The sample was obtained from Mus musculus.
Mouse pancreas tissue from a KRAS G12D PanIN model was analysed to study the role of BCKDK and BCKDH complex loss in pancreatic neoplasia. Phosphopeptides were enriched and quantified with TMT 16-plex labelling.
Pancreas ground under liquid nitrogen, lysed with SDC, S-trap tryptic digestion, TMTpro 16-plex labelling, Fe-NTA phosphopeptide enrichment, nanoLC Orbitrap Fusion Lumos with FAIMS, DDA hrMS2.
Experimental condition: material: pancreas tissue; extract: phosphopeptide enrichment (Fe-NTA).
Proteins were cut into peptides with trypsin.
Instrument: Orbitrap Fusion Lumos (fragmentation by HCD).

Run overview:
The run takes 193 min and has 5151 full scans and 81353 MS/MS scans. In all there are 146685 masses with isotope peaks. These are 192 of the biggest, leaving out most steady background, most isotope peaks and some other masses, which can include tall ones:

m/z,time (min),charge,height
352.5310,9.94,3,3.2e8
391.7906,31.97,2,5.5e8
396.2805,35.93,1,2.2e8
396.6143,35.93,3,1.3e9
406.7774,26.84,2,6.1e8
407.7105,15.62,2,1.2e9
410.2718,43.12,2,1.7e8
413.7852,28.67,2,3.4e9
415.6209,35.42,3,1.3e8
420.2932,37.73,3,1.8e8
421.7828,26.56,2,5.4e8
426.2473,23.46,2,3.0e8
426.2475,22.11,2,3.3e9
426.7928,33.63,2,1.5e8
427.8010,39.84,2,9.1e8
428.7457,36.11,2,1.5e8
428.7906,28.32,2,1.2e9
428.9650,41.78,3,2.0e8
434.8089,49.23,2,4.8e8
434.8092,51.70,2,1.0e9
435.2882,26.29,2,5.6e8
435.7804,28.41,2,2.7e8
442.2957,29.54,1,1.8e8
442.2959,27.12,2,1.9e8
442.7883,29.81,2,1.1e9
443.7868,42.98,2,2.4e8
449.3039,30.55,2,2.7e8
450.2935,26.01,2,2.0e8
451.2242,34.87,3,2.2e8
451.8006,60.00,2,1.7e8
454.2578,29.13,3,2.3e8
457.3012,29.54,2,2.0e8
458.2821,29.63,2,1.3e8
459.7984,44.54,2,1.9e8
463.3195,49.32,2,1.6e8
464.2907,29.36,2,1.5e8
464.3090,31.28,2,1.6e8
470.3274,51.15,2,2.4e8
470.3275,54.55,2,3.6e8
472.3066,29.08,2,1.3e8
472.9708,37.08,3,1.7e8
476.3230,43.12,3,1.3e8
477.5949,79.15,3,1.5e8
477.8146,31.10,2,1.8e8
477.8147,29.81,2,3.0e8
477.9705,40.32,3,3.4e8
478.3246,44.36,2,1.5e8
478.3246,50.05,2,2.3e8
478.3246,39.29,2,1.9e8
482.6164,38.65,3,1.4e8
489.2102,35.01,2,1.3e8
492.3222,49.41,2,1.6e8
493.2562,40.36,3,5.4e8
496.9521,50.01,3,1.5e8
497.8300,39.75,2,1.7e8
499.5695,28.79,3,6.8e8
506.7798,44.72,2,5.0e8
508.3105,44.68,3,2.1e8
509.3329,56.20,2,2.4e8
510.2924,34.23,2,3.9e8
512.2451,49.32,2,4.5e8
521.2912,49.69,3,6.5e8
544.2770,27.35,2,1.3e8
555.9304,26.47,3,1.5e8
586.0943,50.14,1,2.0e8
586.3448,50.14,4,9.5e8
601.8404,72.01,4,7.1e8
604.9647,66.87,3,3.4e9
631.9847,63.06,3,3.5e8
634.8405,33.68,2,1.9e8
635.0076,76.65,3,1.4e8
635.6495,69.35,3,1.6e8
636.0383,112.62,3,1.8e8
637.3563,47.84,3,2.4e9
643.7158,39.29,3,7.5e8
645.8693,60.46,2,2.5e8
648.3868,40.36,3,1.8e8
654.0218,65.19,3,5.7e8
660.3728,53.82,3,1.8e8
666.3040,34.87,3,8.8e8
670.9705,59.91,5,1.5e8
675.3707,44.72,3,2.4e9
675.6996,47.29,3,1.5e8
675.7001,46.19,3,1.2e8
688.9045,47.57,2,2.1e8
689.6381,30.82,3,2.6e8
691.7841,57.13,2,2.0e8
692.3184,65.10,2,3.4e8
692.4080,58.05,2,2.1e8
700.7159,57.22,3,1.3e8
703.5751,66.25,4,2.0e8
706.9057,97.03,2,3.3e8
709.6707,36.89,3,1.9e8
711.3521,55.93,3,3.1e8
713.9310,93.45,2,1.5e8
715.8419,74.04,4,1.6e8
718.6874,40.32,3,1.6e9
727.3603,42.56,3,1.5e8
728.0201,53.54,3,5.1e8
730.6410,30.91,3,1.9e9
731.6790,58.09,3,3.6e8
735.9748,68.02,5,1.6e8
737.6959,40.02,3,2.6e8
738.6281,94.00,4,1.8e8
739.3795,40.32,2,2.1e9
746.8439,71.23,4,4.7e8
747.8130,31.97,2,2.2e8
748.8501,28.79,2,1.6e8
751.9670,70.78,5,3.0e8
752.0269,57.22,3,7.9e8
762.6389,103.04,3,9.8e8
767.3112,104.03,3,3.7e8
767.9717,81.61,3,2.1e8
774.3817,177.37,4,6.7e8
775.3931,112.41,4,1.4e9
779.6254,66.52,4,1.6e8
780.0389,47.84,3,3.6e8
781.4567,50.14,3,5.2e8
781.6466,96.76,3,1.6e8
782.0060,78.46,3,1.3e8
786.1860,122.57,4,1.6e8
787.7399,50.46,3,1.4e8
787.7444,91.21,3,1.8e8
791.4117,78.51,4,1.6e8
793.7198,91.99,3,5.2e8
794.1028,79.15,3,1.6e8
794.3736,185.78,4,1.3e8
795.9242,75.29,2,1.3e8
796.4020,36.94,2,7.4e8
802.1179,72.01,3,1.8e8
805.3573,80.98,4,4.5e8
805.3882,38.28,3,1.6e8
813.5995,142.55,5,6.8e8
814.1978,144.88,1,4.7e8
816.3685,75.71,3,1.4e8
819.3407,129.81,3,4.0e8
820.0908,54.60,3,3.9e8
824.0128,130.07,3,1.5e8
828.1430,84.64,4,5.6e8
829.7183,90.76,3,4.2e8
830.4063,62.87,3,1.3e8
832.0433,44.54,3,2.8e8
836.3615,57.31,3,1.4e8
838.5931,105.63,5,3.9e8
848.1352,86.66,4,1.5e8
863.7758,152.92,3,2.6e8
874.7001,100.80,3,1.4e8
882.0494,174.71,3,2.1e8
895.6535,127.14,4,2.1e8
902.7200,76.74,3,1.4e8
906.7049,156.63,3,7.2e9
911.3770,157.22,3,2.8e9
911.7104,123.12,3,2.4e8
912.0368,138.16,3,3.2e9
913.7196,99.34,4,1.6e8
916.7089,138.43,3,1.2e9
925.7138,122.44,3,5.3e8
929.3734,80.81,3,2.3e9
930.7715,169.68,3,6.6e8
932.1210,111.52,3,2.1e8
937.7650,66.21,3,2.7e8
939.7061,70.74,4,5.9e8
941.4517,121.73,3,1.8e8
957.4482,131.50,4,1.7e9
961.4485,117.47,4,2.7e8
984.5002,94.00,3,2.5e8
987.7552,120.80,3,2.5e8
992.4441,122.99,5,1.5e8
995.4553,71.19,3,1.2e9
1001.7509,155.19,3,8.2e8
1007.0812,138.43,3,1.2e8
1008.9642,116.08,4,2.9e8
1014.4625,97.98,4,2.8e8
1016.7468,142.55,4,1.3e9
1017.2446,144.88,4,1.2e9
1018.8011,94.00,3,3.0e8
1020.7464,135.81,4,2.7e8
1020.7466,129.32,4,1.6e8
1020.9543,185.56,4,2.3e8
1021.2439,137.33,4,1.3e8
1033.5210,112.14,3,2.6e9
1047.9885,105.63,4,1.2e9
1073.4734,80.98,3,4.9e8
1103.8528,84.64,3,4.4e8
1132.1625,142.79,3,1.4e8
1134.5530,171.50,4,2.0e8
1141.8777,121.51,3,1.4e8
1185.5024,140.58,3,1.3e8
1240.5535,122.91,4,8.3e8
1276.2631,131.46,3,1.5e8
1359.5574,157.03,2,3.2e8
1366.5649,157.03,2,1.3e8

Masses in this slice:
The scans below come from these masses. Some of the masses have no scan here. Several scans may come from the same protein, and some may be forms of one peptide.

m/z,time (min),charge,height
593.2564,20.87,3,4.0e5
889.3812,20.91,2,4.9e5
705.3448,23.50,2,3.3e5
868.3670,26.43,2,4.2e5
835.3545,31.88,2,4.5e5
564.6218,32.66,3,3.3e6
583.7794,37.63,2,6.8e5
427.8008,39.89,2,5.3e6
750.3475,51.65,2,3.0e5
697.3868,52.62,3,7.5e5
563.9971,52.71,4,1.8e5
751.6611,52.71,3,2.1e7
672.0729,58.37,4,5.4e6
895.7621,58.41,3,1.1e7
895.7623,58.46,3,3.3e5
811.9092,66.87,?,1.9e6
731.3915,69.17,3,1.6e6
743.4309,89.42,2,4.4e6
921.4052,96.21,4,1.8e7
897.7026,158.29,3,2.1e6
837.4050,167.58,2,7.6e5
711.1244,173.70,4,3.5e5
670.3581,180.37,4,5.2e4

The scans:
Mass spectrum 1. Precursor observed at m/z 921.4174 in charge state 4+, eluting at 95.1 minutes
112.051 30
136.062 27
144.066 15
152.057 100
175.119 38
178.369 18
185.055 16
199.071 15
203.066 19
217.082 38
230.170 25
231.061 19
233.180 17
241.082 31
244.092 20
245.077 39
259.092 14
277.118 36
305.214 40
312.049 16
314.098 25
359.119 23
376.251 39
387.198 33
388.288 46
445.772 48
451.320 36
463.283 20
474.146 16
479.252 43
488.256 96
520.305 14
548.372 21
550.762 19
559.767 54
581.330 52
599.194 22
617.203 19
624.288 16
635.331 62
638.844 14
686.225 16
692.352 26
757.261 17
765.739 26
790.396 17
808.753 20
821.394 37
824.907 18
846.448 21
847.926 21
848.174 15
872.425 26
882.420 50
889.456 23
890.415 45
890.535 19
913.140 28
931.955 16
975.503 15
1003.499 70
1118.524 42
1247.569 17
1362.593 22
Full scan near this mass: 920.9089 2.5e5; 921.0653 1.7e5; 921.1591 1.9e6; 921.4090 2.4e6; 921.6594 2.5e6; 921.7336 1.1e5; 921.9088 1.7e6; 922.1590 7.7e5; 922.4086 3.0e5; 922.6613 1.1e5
Potential peptides:
- [+42.0106]-TDDQDC[+57.0215]AAELEK[+304.2071]VDS[+79.9663]SSEDGVDAK[+304.2071]PDR 0.75
- [+42.0106]-TDDQDC[+57.0215]AAELEK[+304.2071]VDSS[+79.9663]SEDGVDAK[+304.2071]PDR 0.05
Localization is not certain.
From: Caspase-7 (Casp7, P97864)
Interpreted peaks, assuming the first:
  144.066 b1
  175.119 y1
  241.082 b2-H2O
  259.092 b2
  305.214 whole tag
  359.119 int DDQ
  387.198 y3
  445.772 y5++
  474.146 int DDQD
  581.330 y8++
  599.194 b5-H2O
  617.203 b5
  638.844 y9++
  790.396 y12++
  824.907 y13-H3PO4++
  882.420 y14-H3PO4++
  890.535 y5
  931.955 y15-H3PO4++

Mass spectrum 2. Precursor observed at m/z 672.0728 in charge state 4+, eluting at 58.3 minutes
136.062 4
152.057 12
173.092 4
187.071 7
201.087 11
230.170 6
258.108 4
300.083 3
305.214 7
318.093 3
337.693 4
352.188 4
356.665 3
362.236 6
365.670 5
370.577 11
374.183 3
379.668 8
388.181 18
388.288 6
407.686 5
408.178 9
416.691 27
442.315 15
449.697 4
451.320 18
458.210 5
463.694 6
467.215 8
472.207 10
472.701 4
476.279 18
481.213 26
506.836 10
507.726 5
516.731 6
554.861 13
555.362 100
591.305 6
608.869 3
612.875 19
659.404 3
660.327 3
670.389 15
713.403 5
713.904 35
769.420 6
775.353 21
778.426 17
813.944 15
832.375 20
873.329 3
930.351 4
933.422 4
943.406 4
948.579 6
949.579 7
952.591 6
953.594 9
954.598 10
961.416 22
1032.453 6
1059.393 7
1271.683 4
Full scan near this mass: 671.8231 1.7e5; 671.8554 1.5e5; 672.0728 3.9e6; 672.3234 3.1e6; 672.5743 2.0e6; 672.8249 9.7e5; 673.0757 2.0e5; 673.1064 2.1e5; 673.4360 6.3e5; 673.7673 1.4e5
Potential peptides:
- [+304.2071]-GNDS[+79.9663]DGEAESDDPEK[+304.2071]K[+304.2071] 0.99
From: Vacuolar protein sorting-associated protein 4B (Vps4b, P46467)
Interpreted peaks:
  173.092 int EA-CO
  187.071 int GE
  201.087 int EA
  258.108 int GEA
  300.083 int SDD-H2O
  305.214 whole tag
  318.093 int SDD
  362.236 b1
  370.577 y4+++
  442.315 y2++
  451.320 y1
  476.279 b2
  506.836 y3++
  555.362 y4++
  591.305 b3
  612.875 y5++
  659.404 int PEK[+304.2071]
  660.327 b4-H3PO4
  670.389 y6++
  713.904 y7++
  769.420 y8-H2O++
  775.353 y15+++
  778.426 y8++
  813.944 y9++
  832.375 b6-H3PO4
  873.329 b5
  930.351 b6
  961.416 b7-H3PO4
  1032.453 b8-H3PO4
  1059.393 b7

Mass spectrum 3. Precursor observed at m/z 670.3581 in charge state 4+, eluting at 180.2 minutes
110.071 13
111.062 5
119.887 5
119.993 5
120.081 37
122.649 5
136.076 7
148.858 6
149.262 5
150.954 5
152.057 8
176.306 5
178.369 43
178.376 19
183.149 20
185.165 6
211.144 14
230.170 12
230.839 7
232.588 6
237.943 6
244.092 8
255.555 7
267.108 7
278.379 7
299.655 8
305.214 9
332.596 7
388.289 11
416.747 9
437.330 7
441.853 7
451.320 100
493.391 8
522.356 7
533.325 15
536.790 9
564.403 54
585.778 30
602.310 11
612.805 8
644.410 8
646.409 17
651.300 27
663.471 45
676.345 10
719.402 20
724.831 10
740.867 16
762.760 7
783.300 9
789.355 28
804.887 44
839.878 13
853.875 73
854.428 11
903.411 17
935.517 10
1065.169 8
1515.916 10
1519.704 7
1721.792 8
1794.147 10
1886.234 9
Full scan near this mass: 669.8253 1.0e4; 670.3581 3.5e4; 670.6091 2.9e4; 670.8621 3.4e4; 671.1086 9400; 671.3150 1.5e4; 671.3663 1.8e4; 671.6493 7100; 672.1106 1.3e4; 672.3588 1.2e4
Potential peptides:
- [+304.2071]-ASIT[+79.9663]FEHMFEEVPIVIK[+304.2071] 0.55
- [+304.2071]-AS[+79.9663]ITFEHMFEEVPIVIK[+304.2071] 0.40
Localization is not certain.
From: Eukaryotic translation initiation factor 3 subunit H (Eif3h, Q91WK2)
Interpreted peaks, assuming the first:
  110.071 H immonium
  120.081 F immonium
  183.149 int PI-CO
  211.144 int PI
  267.108 int EH
  305.214 whole tag
  451.320 y1
  536.790 b7-H3PO4++
  564.403 y2
  585.778 b7++
  602.310 b8-H3PO4++
  651.300 b8++
  663.471 y3
  724.831 b9++
  789.355 b10++
  804.887 b11-H3PO4++
  853.875 b11++
  854.428 b12-H3PO4++
  903.411 b12++
  935.517 b6-H3PO4

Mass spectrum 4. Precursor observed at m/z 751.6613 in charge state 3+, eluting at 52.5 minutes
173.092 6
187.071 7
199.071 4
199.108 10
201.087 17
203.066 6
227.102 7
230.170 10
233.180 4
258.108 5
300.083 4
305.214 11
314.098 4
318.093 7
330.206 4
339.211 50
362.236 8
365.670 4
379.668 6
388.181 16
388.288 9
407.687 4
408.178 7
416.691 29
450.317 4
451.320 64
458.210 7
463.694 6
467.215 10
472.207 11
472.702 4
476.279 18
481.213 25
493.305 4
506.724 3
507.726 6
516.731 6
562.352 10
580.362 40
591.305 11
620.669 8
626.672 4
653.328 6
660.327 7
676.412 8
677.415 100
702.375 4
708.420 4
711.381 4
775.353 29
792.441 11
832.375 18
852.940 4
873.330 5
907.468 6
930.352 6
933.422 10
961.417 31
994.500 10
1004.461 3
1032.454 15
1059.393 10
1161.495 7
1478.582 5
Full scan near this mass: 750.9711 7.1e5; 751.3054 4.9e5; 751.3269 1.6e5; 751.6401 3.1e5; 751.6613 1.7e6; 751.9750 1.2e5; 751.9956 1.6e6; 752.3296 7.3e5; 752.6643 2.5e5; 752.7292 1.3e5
Compared with scan 2, the neutral mass is about 432.30 Da lighter. The peaks in common include scan 2's b1, b2, b3, b5, b6, b7 and y1. Moved by the same mass, divided by the ion's charge: that scan's y4++ to 339.211 (y3++ here).
Potential peptides:
- [+304.2071]-GNDS[+79.9663]DGEAESDDPEK[+304.2071] 0.99
From: Vacuolar protein sorting-associated protein 4B (Vps4b, P46467)
Interpreted peaks:
  173.092 int EA-CO
  187.071 int GE
  199.108 int PE-CO
  201.087 int EA
  203.066 int SD
  227.102 int PE
  258.108 int GEA
  300.083 int SDD-H2O
  305.214 whole tag
  318.093 int SDD
  330.206 y3-H2O++
  339.211 y3++
  362.236 b1
  451.320 y1
  476.279 b2
  562.352 y2-H2O
  580.362 y2
  591.305 b3
  660.327 b4-H3PO4
  677.415 y3
  775.353 b5-H3PO4
  792.441 y4
  832.375 b6-H3PO4
  873.330 b5
  907.468 y5
  930.352 b6
  961.417 b7-H3PO4
  994.500 y6
  1032.454 b8-H3PO4
  1059.393 b7
  1161.495 b9-H3PO4
  1478.582 b12-H3PO4

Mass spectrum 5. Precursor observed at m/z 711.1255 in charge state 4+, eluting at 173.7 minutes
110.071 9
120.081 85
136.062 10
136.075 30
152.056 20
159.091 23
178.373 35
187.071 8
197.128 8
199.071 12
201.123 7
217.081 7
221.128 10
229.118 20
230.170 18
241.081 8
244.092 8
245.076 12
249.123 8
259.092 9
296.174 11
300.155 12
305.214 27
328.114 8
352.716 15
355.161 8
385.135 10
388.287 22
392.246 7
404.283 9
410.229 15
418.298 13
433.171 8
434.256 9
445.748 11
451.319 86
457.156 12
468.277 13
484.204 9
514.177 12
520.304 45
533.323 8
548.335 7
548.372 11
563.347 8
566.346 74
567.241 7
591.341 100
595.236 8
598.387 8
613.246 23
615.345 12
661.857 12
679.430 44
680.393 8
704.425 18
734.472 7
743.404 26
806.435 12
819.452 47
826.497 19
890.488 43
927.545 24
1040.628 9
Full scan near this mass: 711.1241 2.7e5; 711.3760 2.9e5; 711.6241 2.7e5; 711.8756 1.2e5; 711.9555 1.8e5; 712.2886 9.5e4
Potential peptides:
- [+304.2071]-SQALDAFDGADYTAAITFLDK[+304.2071] 0.99
From: DnaJ homolog subfamily C member 3 (Dnajc3, Q91YW3)
Interpreted peaks:
  120.081 F immonium
  136.075 Y immonium
  187.071 int DA
  201.123 int LD-CO
  221.128 int TF-CO
  229.118 int LD
  244.092 int DGA
  249.123 int TF
  300.155 int ALD
  305.214 whole tag
  392.246 b1
  451.319 y1
  520.304 b2
  548.335 y2-H2O
  563.347 a3
  566.346 y2
  591.341 b3
  679.430 y3
  704.425 b4
  819.452 b5
  826.497 y4
  890.488 b6
  927.545 y5
  1040.628 y6

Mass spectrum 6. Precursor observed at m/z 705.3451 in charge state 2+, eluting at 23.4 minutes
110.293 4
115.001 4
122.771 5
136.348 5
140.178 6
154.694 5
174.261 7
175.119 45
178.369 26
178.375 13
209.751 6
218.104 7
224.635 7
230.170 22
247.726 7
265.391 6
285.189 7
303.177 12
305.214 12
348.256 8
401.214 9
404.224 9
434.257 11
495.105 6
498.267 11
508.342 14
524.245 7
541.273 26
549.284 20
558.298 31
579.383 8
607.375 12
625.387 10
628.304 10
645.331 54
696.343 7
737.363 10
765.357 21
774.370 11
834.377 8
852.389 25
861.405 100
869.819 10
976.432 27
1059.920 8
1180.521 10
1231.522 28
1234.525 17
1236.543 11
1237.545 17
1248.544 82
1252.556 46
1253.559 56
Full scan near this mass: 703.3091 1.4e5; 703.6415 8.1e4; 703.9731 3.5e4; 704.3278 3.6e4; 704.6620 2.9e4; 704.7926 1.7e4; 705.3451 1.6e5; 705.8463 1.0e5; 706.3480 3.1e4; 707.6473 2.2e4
Potential peptides:
- [+304.2071]-EDSESPGTQR 0.99
From: Jupiter microtubule associated homolog 1 (Jpt1, P97825)
Interpreted peaks:
  175.119 y1
  303.177 y2
  305.214 whole tag
  404.224 y3
  434.257 b1
  541.273 y5-NH3
  549.284 b2
  558.298 y5
  628.304 y6-NH3
  645.331 y6
  696.343 parent-H2O++
  737.363 a4
  765.357 b4
  774.370 y7
  834.377 b5-H2O
  852.389 b5
  861.405 y8
  976.432 y9

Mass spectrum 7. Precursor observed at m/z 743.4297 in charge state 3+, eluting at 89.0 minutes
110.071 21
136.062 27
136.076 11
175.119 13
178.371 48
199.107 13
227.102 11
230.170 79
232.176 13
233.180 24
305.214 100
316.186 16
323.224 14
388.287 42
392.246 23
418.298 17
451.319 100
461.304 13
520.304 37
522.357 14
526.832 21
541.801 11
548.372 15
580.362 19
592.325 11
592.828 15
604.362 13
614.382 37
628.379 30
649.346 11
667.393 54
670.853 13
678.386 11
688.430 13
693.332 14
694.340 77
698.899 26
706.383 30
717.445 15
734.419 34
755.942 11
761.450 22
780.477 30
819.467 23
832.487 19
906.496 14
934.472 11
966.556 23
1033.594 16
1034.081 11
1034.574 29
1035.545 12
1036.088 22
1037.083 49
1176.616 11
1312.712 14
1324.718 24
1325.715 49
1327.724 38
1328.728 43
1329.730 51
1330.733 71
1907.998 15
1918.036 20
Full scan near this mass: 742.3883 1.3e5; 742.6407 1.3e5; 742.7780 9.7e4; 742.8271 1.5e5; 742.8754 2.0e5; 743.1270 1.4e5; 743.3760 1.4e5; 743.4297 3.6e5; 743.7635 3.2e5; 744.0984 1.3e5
Potential peptides:
- [+304.2071]-LK[+304.2071]SDNTEAFYK[+304.2071] 0.99
From: DnaJ homolog subfamily C member 3 (Dnajc3, Q91YW3)
Interpreted peaks:
  136.076 Y immonium
  305.214 whole tag
  418.298 b1
  451.319 y1
  526.832 b4++
  614.382 y2
  698.899 b7++
  734.419 b8++
  761.450 y3
  832.487 y4
  1176.616 y7
Probably co-isolated: [+304.2071]-SQWLSEK[+304.2071] (2+, m/z 743.43): b2 520.304, y2 580.362, y3 667.393, b3 706.383, y4 780.477, b4 819.467, b5 906.496, y5 966.556, b6 1035.545

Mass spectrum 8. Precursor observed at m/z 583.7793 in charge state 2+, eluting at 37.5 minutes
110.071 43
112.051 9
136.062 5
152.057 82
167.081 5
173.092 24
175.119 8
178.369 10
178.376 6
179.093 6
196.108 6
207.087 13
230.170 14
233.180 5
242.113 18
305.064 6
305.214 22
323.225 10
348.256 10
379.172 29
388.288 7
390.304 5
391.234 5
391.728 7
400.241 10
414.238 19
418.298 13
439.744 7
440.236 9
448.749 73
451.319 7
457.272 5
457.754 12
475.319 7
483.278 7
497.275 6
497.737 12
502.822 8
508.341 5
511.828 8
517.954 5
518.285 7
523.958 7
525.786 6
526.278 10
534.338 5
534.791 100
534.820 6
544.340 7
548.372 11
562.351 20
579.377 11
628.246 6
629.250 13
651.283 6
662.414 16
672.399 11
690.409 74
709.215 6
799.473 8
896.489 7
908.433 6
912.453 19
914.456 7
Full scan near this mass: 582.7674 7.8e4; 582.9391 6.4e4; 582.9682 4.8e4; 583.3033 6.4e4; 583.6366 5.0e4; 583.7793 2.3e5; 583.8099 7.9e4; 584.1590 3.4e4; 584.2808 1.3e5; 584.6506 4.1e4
Potential peptides:
- [+304.2071]-LGSQHS[+79.9663]PG 0.99
From: Abl interactor 1 (Abi1, Q8CBW3)
Interpreted peaks:
  110.071 H immonium
  173.092 y2
  242.113 y3-H3PO4
  305.064 int HS[+79.9663]
  305.214 whole tag
  379.172 y4-H3PO4
  390.304 a1
  414.238 b5++
  418.298 b1
  448.749 b6-H3PO4++
  475.319 b2
  497.275 b7-H3PO4++
  497.737 b6++
  534.791 parent-H3PO4++
  544.340 b3-H2O
  562.351 b3
  651.283 y7-H3PO4
  662.414 a4
  672.399 b4-H2O
  690.409 b4
  896.489 b6-H3PO4

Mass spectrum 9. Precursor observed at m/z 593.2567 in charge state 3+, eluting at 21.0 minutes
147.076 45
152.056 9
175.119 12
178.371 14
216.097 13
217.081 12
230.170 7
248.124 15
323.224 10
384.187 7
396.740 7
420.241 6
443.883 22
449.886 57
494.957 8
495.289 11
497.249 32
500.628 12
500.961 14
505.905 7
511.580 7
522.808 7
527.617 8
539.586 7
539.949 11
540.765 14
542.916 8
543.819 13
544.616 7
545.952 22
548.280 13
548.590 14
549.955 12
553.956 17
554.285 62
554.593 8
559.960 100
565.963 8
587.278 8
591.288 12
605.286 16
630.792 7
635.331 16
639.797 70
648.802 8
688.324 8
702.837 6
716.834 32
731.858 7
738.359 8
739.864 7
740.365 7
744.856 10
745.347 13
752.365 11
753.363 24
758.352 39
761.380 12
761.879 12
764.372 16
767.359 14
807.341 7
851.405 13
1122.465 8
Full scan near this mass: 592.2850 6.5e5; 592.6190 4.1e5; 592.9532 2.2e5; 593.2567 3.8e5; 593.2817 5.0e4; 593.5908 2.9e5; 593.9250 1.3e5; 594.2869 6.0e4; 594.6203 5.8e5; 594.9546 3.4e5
Potential peptides:
- [+304.2071]-SSGGREDSES[+79.9663]PGTQ 0.99
From: Jupiter microtubule associated homolog 1 (Jpt1, P97825)
Interpreted peaks:
  147.076 y1
  248.124 y2
  384.187 y4-H2O
  497.249 b7++
  540.765 b8++
  605.286 b9++
  639.797 b10-H3PO4++
  688.324 b11-H3PO4++
  716.834 b12-H3PO4++
  767.359 b13-H3PO4++
  807.341 b13-H2O++

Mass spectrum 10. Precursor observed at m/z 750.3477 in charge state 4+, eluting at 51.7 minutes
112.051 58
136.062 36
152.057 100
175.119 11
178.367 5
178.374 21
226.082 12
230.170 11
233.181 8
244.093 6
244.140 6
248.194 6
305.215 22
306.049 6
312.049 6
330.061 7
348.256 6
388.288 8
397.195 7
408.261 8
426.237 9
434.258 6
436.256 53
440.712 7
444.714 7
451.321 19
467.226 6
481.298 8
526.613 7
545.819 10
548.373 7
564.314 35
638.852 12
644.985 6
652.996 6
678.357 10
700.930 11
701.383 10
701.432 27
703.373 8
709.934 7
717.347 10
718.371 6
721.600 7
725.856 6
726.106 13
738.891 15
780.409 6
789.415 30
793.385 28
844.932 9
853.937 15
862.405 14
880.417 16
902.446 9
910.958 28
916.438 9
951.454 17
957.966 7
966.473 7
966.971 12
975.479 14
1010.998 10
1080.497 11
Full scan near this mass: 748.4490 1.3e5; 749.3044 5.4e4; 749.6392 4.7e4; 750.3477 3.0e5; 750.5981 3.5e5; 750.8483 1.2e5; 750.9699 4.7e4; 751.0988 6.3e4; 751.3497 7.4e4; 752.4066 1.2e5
Potential peptides:
- [+304.2071]-MQNDSAENETAEGEEK[+304.2071]RES[+79.9663]R 0.99
From: Caldesmon 1 (Cald1, E9QA16)
Interpreted peaks:
  175.119 y1
  244.140 y2-H3PO4
  305.215 whole tag
  408.261 a1
  436.256 b1
  481.298 y5-H3PO4++
  545.819 y6-H3PO4++
  564.314 b2
  638.852 y8-H3PO4++
  678.357 b3
  703.373 y9-H3PO4++
  725.856 parent-H3PO4++++
  726.106 parent-H3PO4++++ M+1
  738.891 y10-H3PO4++
  789.415 y11-H3PO4++
  793.385 b4
  853.937 y12-H3PO4++
  862.405 b5-H2O
  880.417 b5
  910.958 y13-H3PO4++
  951.454 b6
  975.479 y14-H3PO4++
  1010.998 y15-H3PO4++
  1080.497 b7

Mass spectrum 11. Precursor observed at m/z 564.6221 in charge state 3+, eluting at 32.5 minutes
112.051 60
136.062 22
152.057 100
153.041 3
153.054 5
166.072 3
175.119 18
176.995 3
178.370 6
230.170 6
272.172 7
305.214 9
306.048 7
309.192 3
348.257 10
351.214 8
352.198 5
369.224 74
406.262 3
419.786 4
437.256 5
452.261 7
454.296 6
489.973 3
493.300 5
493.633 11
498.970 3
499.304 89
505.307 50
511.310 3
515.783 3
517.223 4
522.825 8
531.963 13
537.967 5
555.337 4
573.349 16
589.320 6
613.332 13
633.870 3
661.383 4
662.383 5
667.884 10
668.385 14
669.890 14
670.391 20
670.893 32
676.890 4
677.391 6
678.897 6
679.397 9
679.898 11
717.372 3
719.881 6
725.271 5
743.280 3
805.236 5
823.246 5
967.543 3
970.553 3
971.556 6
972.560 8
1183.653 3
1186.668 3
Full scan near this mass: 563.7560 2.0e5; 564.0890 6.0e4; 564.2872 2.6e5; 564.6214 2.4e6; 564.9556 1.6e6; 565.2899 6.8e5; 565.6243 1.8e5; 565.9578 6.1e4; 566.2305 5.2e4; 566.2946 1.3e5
Potential peptides: none found

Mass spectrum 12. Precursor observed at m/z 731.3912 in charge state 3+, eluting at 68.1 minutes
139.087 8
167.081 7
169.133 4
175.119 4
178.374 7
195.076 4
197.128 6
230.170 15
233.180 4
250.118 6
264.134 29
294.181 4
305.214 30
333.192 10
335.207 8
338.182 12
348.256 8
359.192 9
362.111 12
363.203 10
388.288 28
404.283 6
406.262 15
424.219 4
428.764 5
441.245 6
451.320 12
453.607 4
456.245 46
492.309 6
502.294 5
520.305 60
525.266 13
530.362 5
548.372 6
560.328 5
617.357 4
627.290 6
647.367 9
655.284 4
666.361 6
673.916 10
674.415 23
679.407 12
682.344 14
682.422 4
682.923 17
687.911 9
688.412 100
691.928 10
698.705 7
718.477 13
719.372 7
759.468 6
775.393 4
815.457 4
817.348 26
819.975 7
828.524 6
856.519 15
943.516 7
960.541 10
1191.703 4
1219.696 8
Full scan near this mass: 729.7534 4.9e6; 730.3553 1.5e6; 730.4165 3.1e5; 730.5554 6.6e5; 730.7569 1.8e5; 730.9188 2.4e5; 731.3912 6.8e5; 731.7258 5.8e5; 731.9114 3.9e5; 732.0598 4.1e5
Potential peptides:
- [+304.2071]-TNPPTQK[+304.2071]PPS[+79.9663]PPVSG 0.99
From: Abl interactor 1 (Abi1, Q8CBW3)
Interpreted peaks:
  169.133 int PV-CO
  197.128 int PV
  294.181 int PPV
  305.214 whole tag
  359.192 y4
  362.111 int PPS[+79.9663]
  406.262 b1
  424.219 int PPTQ
  456.245 y5
  492.309 a2
  502.294 b2-H2O
  520.305 b2
  525.266 y6-H3PO4
  530.362 int K[+304.2071]P
  617.357 b3
  655.284 int PPS[+79.9663]PPV
  679.407 b7-H2O++
  688.412 b7++
  719.372 y8-H3PO4
  759.468 int PTQK[+304.2071]
  815.457 b5
  817.348 y8
  819.975 b10-H3PO4++
  856.519 int PPTQK[+304.2071]
  943.516 b6

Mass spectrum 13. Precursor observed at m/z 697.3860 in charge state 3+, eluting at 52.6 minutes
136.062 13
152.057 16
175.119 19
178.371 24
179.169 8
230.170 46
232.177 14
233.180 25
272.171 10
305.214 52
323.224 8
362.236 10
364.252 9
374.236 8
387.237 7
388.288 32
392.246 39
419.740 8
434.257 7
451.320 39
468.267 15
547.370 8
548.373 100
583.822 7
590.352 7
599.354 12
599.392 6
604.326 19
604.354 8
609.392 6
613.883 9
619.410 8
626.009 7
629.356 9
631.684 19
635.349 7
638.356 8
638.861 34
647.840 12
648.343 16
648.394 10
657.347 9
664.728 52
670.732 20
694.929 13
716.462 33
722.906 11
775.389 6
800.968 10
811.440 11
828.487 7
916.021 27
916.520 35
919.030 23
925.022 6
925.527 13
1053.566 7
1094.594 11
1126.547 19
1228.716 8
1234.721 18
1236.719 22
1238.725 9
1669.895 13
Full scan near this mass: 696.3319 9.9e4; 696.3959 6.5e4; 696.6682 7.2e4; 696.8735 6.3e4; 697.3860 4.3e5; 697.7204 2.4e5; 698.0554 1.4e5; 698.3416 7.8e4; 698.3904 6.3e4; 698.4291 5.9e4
Potential peptides:
- [+304.2071]-SPDGNK[+304.2071]S[+79.9663]PAPK[+304.2071] 0.99
From: Caldesmon 1 (Cald1, E9QA16)
Interpreted peaks:
  305.214 whole tag
  364.252 a1
  392.246 b1
  451.320 y1
  548.373 y2
  604.326 b3
  604.354 b6++
  609.392 y6-H3PO4++
  619.410 y3
  638.861 b7-H3PO4++
  664.728 parent-H3PO4+++
  694.929 y8-H3PO4++
  716.462 y4
  722.906 b9-H3PO4++
  775.389 b5
  800.968 y10-H3PO4++

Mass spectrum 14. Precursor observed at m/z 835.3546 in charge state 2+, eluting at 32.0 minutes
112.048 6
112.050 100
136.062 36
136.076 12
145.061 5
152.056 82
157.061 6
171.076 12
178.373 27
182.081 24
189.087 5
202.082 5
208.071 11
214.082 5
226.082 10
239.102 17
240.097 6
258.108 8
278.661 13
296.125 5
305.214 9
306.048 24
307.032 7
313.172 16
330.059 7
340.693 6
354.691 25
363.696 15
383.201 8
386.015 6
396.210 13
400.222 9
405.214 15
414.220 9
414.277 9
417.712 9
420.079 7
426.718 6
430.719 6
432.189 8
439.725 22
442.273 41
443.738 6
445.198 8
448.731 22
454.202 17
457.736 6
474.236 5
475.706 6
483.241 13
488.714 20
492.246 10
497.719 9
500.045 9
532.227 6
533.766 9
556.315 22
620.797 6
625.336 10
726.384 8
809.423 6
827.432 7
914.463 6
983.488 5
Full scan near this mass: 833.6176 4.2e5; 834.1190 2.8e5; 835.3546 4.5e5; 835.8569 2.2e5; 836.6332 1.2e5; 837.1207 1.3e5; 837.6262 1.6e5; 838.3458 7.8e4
Potential peptides:
- [+304.2071]-HNS[+79.9663]TTSSTSSGGY 0.95
From: Abl interactor 1 (Abi1, Q8CBW3)
Interpreted peaks:
  136.076 Y immonium
  182.081 y1
  239.102 y2
  296.125 y3
  305.214 whole tag
  414.277 a1
  442.273 b1
  457.736 b6-H3PO4++
  497.719 b6-H2O++
  556.315 b2
  625.336 b3-H3PO4
  726.384 b4-H3PO4
  827.432 b5-H3PO4
  914.463 b6-H3PO4

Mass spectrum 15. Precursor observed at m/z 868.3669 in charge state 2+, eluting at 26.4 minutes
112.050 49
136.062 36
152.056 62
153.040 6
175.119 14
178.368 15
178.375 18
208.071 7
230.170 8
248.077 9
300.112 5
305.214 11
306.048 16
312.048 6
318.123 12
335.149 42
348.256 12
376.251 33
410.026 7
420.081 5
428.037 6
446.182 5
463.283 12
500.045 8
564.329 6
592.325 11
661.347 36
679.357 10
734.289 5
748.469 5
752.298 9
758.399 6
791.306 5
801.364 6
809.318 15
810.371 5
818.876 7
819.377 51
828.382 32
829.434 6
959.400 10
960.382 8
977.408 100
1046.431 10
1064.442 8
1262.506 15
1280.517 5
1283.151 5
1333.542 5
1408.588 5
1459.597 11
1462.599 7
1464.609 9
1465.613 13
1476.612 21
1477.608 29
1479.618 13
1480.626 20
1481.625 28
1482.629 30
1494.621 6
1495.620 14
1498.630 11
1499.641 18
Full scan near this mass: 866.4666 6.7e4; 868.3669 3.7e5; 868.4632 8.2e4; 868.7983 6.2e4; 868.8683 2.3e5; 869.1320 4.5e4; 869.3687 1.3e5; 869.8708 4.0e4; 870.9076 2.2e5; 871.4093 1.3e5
Potential peptides:
- [+304.2071]-ASES[+79.9663]PAGGGSSEC[+57.0215]R 0.99
From: Nuclear pore complex protein Nup50 (Nup50, Q9JIH2)
Interpreted peaks:
  175.119 y1
  305.214 whole tag
  318.123 y2-NH3
  335.149 y2
  348.256 a1
  376.251 b1
  446.182 y3-H2O
  463.283 b2
  564.329 a3
  592.325 b3
  661.347 b4-H3PO4
  734.289 y7-H2O
  752.298 y7
  758.399 b5-H3PO4
  791.306 y8-H2O
  809.318 y8
  819.377 parent-H3PO4++
  829.434 b6-H3PO4
  959.400 y10-H2O
  960.382 y10-NH3
  977.408 y10
  1046.431 y11-H3PO4
  1262.506 y13-H3PO4

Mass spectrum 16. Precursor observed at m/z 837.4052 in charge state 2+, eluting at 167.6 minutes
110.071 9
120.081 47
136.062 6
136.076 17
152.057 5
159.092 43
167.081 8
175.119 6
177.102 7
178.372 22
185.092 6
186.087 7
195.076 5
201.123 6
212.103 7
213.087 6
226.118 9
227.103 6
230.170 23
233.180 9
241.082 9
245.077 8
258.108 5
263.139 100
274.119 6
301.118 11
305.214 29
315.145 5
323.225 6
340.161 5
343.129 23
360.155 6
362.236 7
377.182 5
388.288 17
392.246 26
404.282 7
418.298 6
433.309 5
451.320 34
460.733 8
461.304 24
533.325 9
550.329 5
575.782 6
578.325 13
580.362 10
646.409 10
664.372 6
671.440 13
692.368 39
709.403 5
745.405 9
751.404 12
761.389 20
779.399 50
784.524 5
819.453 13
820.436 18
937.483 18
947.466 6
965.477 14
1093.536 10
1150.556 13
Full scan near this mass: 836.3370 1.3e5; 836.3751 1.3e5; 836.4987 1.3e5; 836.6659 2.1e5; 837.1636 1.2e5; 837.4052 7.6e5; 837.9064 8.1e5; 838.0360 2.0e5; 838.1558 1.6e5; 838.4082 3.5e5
Potential peptides:
- [+304.2071]-SWNSWQGFNPF 0.99
From: DnaJ homolog subfamily C member 3 (Dnajc3, Q91YW3)
Interpreted peaks:
  120.081 F immonium
  159.092 W immonium
  186.087 int QG
  212.103 int NP
  263.139 y2
  274.119 int SW
  305.214 whole tag
  315.145 int WQ
  360.155 y3-NH3
  377.182 y3
  392.246 b1
  550.329 a2
  578.325 b2
  664.372 a3
  692.368 b3
  751.404 a4
  761.389 b4-H2O
  779.399 b4
  937.483 a5
  947.466 b5-H2O
  965.477 b5
  1093.536 b6
  1150.556 b7

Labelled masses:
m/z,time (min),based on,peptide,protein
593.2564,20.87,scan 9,[+304.2071]-SSGGREDSES[+79.9663]PGTQ,Jpt1
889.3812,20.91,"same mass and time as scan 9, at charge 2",[+304.2071]-SSGGREDSES[+79.9663]PGTQ,Jpt1
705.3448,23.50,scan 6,[+304.2071]-EDSESPGTQR,Jpt1
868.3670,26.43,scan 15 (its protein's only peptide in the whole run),[+304.2071]-ASES[+79.9663]PAGGGSSEC[+57.0215]R,Nup50 (rests on one peptide)
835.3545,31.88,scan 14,[+304.2071]-HNS[+79.9663]TTSSTSSGGY,Abi1
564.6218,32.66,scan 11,unknown,-
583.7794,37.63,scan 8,[+304.2071]-LGSQHS[+79.9663]PG,Abi1
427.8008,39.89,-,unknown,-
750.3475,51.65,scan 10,[+304.2071]-MQNDSAENETAEGEEK[+304.2071]RES[+79.9663]R,Cald1
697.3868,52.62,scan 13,[+304.2071]-SPDGNK[+304.2071]S[+79.9663]PAPK[+304.2071],Cald1
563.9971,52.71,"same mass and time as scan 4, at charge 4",[+304.2071]-GNDS[+79.9663]DGEAESDDPEK[+304.2071],Vps4b
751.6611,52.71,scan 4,[+304.2071]-GNDS[+79.9663]DGEAESDDPEK[+304.2071],Vps4b
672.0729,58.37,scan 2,[+304.2071]-GNDS[+79.9663]DGEAESDDPEK[+304.2071]K[+304.2071],Vps4b
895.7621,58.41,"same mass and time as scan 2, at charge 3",[+304.2071]-GNDS[+79.9663]DGEAESDDPEK[+304.2071]K[+304.2071],Vps4b
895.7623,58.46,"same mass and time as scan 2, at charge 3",[+304.2071]-GNDS[+79.9663]DGEAESDDPEK[+304.2071]K[+304.2071],Vps4b
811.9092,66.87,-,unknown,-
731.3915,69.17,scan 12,[+304.2071]-TNPPTQK[+304.2071]PPS[+79.9663]PPVSG,Abi1
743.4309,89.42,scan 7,[+304.2071]-LK[+304.2071]SDNTEAFYK[+304.2071],Dnajc3
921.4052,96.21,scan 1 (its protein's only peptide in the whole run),[+42.0106]-TDDQDC[+57.0215]AAELEK[+304.2071]VDS[+79.9663]SSEDGVDAK[+304.2071]PDR (site uncertain),Casp7 (rests on one peptide)
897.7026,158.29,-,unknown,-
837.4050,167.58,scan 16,[+304.2071]-SWNSWQGFNPF,Dnajc3
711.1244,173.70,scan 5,[+304.2071]-SQALDAFDGADYTAAITFLDK[+304.2071],Dnajc3
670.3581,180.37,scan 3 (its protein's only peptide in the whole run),[+304.2071]-ASIT[+79.9663]FEHMFEEVPIVIK[+304.2071] (site uncertain),Eif3h (rests on one peptide)

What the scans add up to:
- Scans 2 and 4: 2 peptides of Vacuolar protein sorting-associated protein 4B (Vps4b, P46467). These scans cover residues 99-114 of its 444 residues.
- Scans 5, 7 and 16: 3 peptides of DnaJ homolog subfamily C member 3 (Dnajc3, Q91YW3). These scans cover residues 159-179, 217-227 and 481-491 of its 504 residues.
- Scans 6 and 9: 2 peptides of Jupiter microtubule associated homolog 1 (Jpt1, P97825). These scans cover residues 70-84 of its 154 residues.
- Scans 8, 12 and 14: 3 peptides of Abl interactor 1 (Abi1, Q8CBW3). These scans cover residues 174-188, 220-227 and 294-306 of its 481 residues.
- Scans 10 and 13: 2 peptides of Caldesmon 1 (Cald1, E9QA16). These scans cover residues 137-156 and 496-506 of its 536 residues.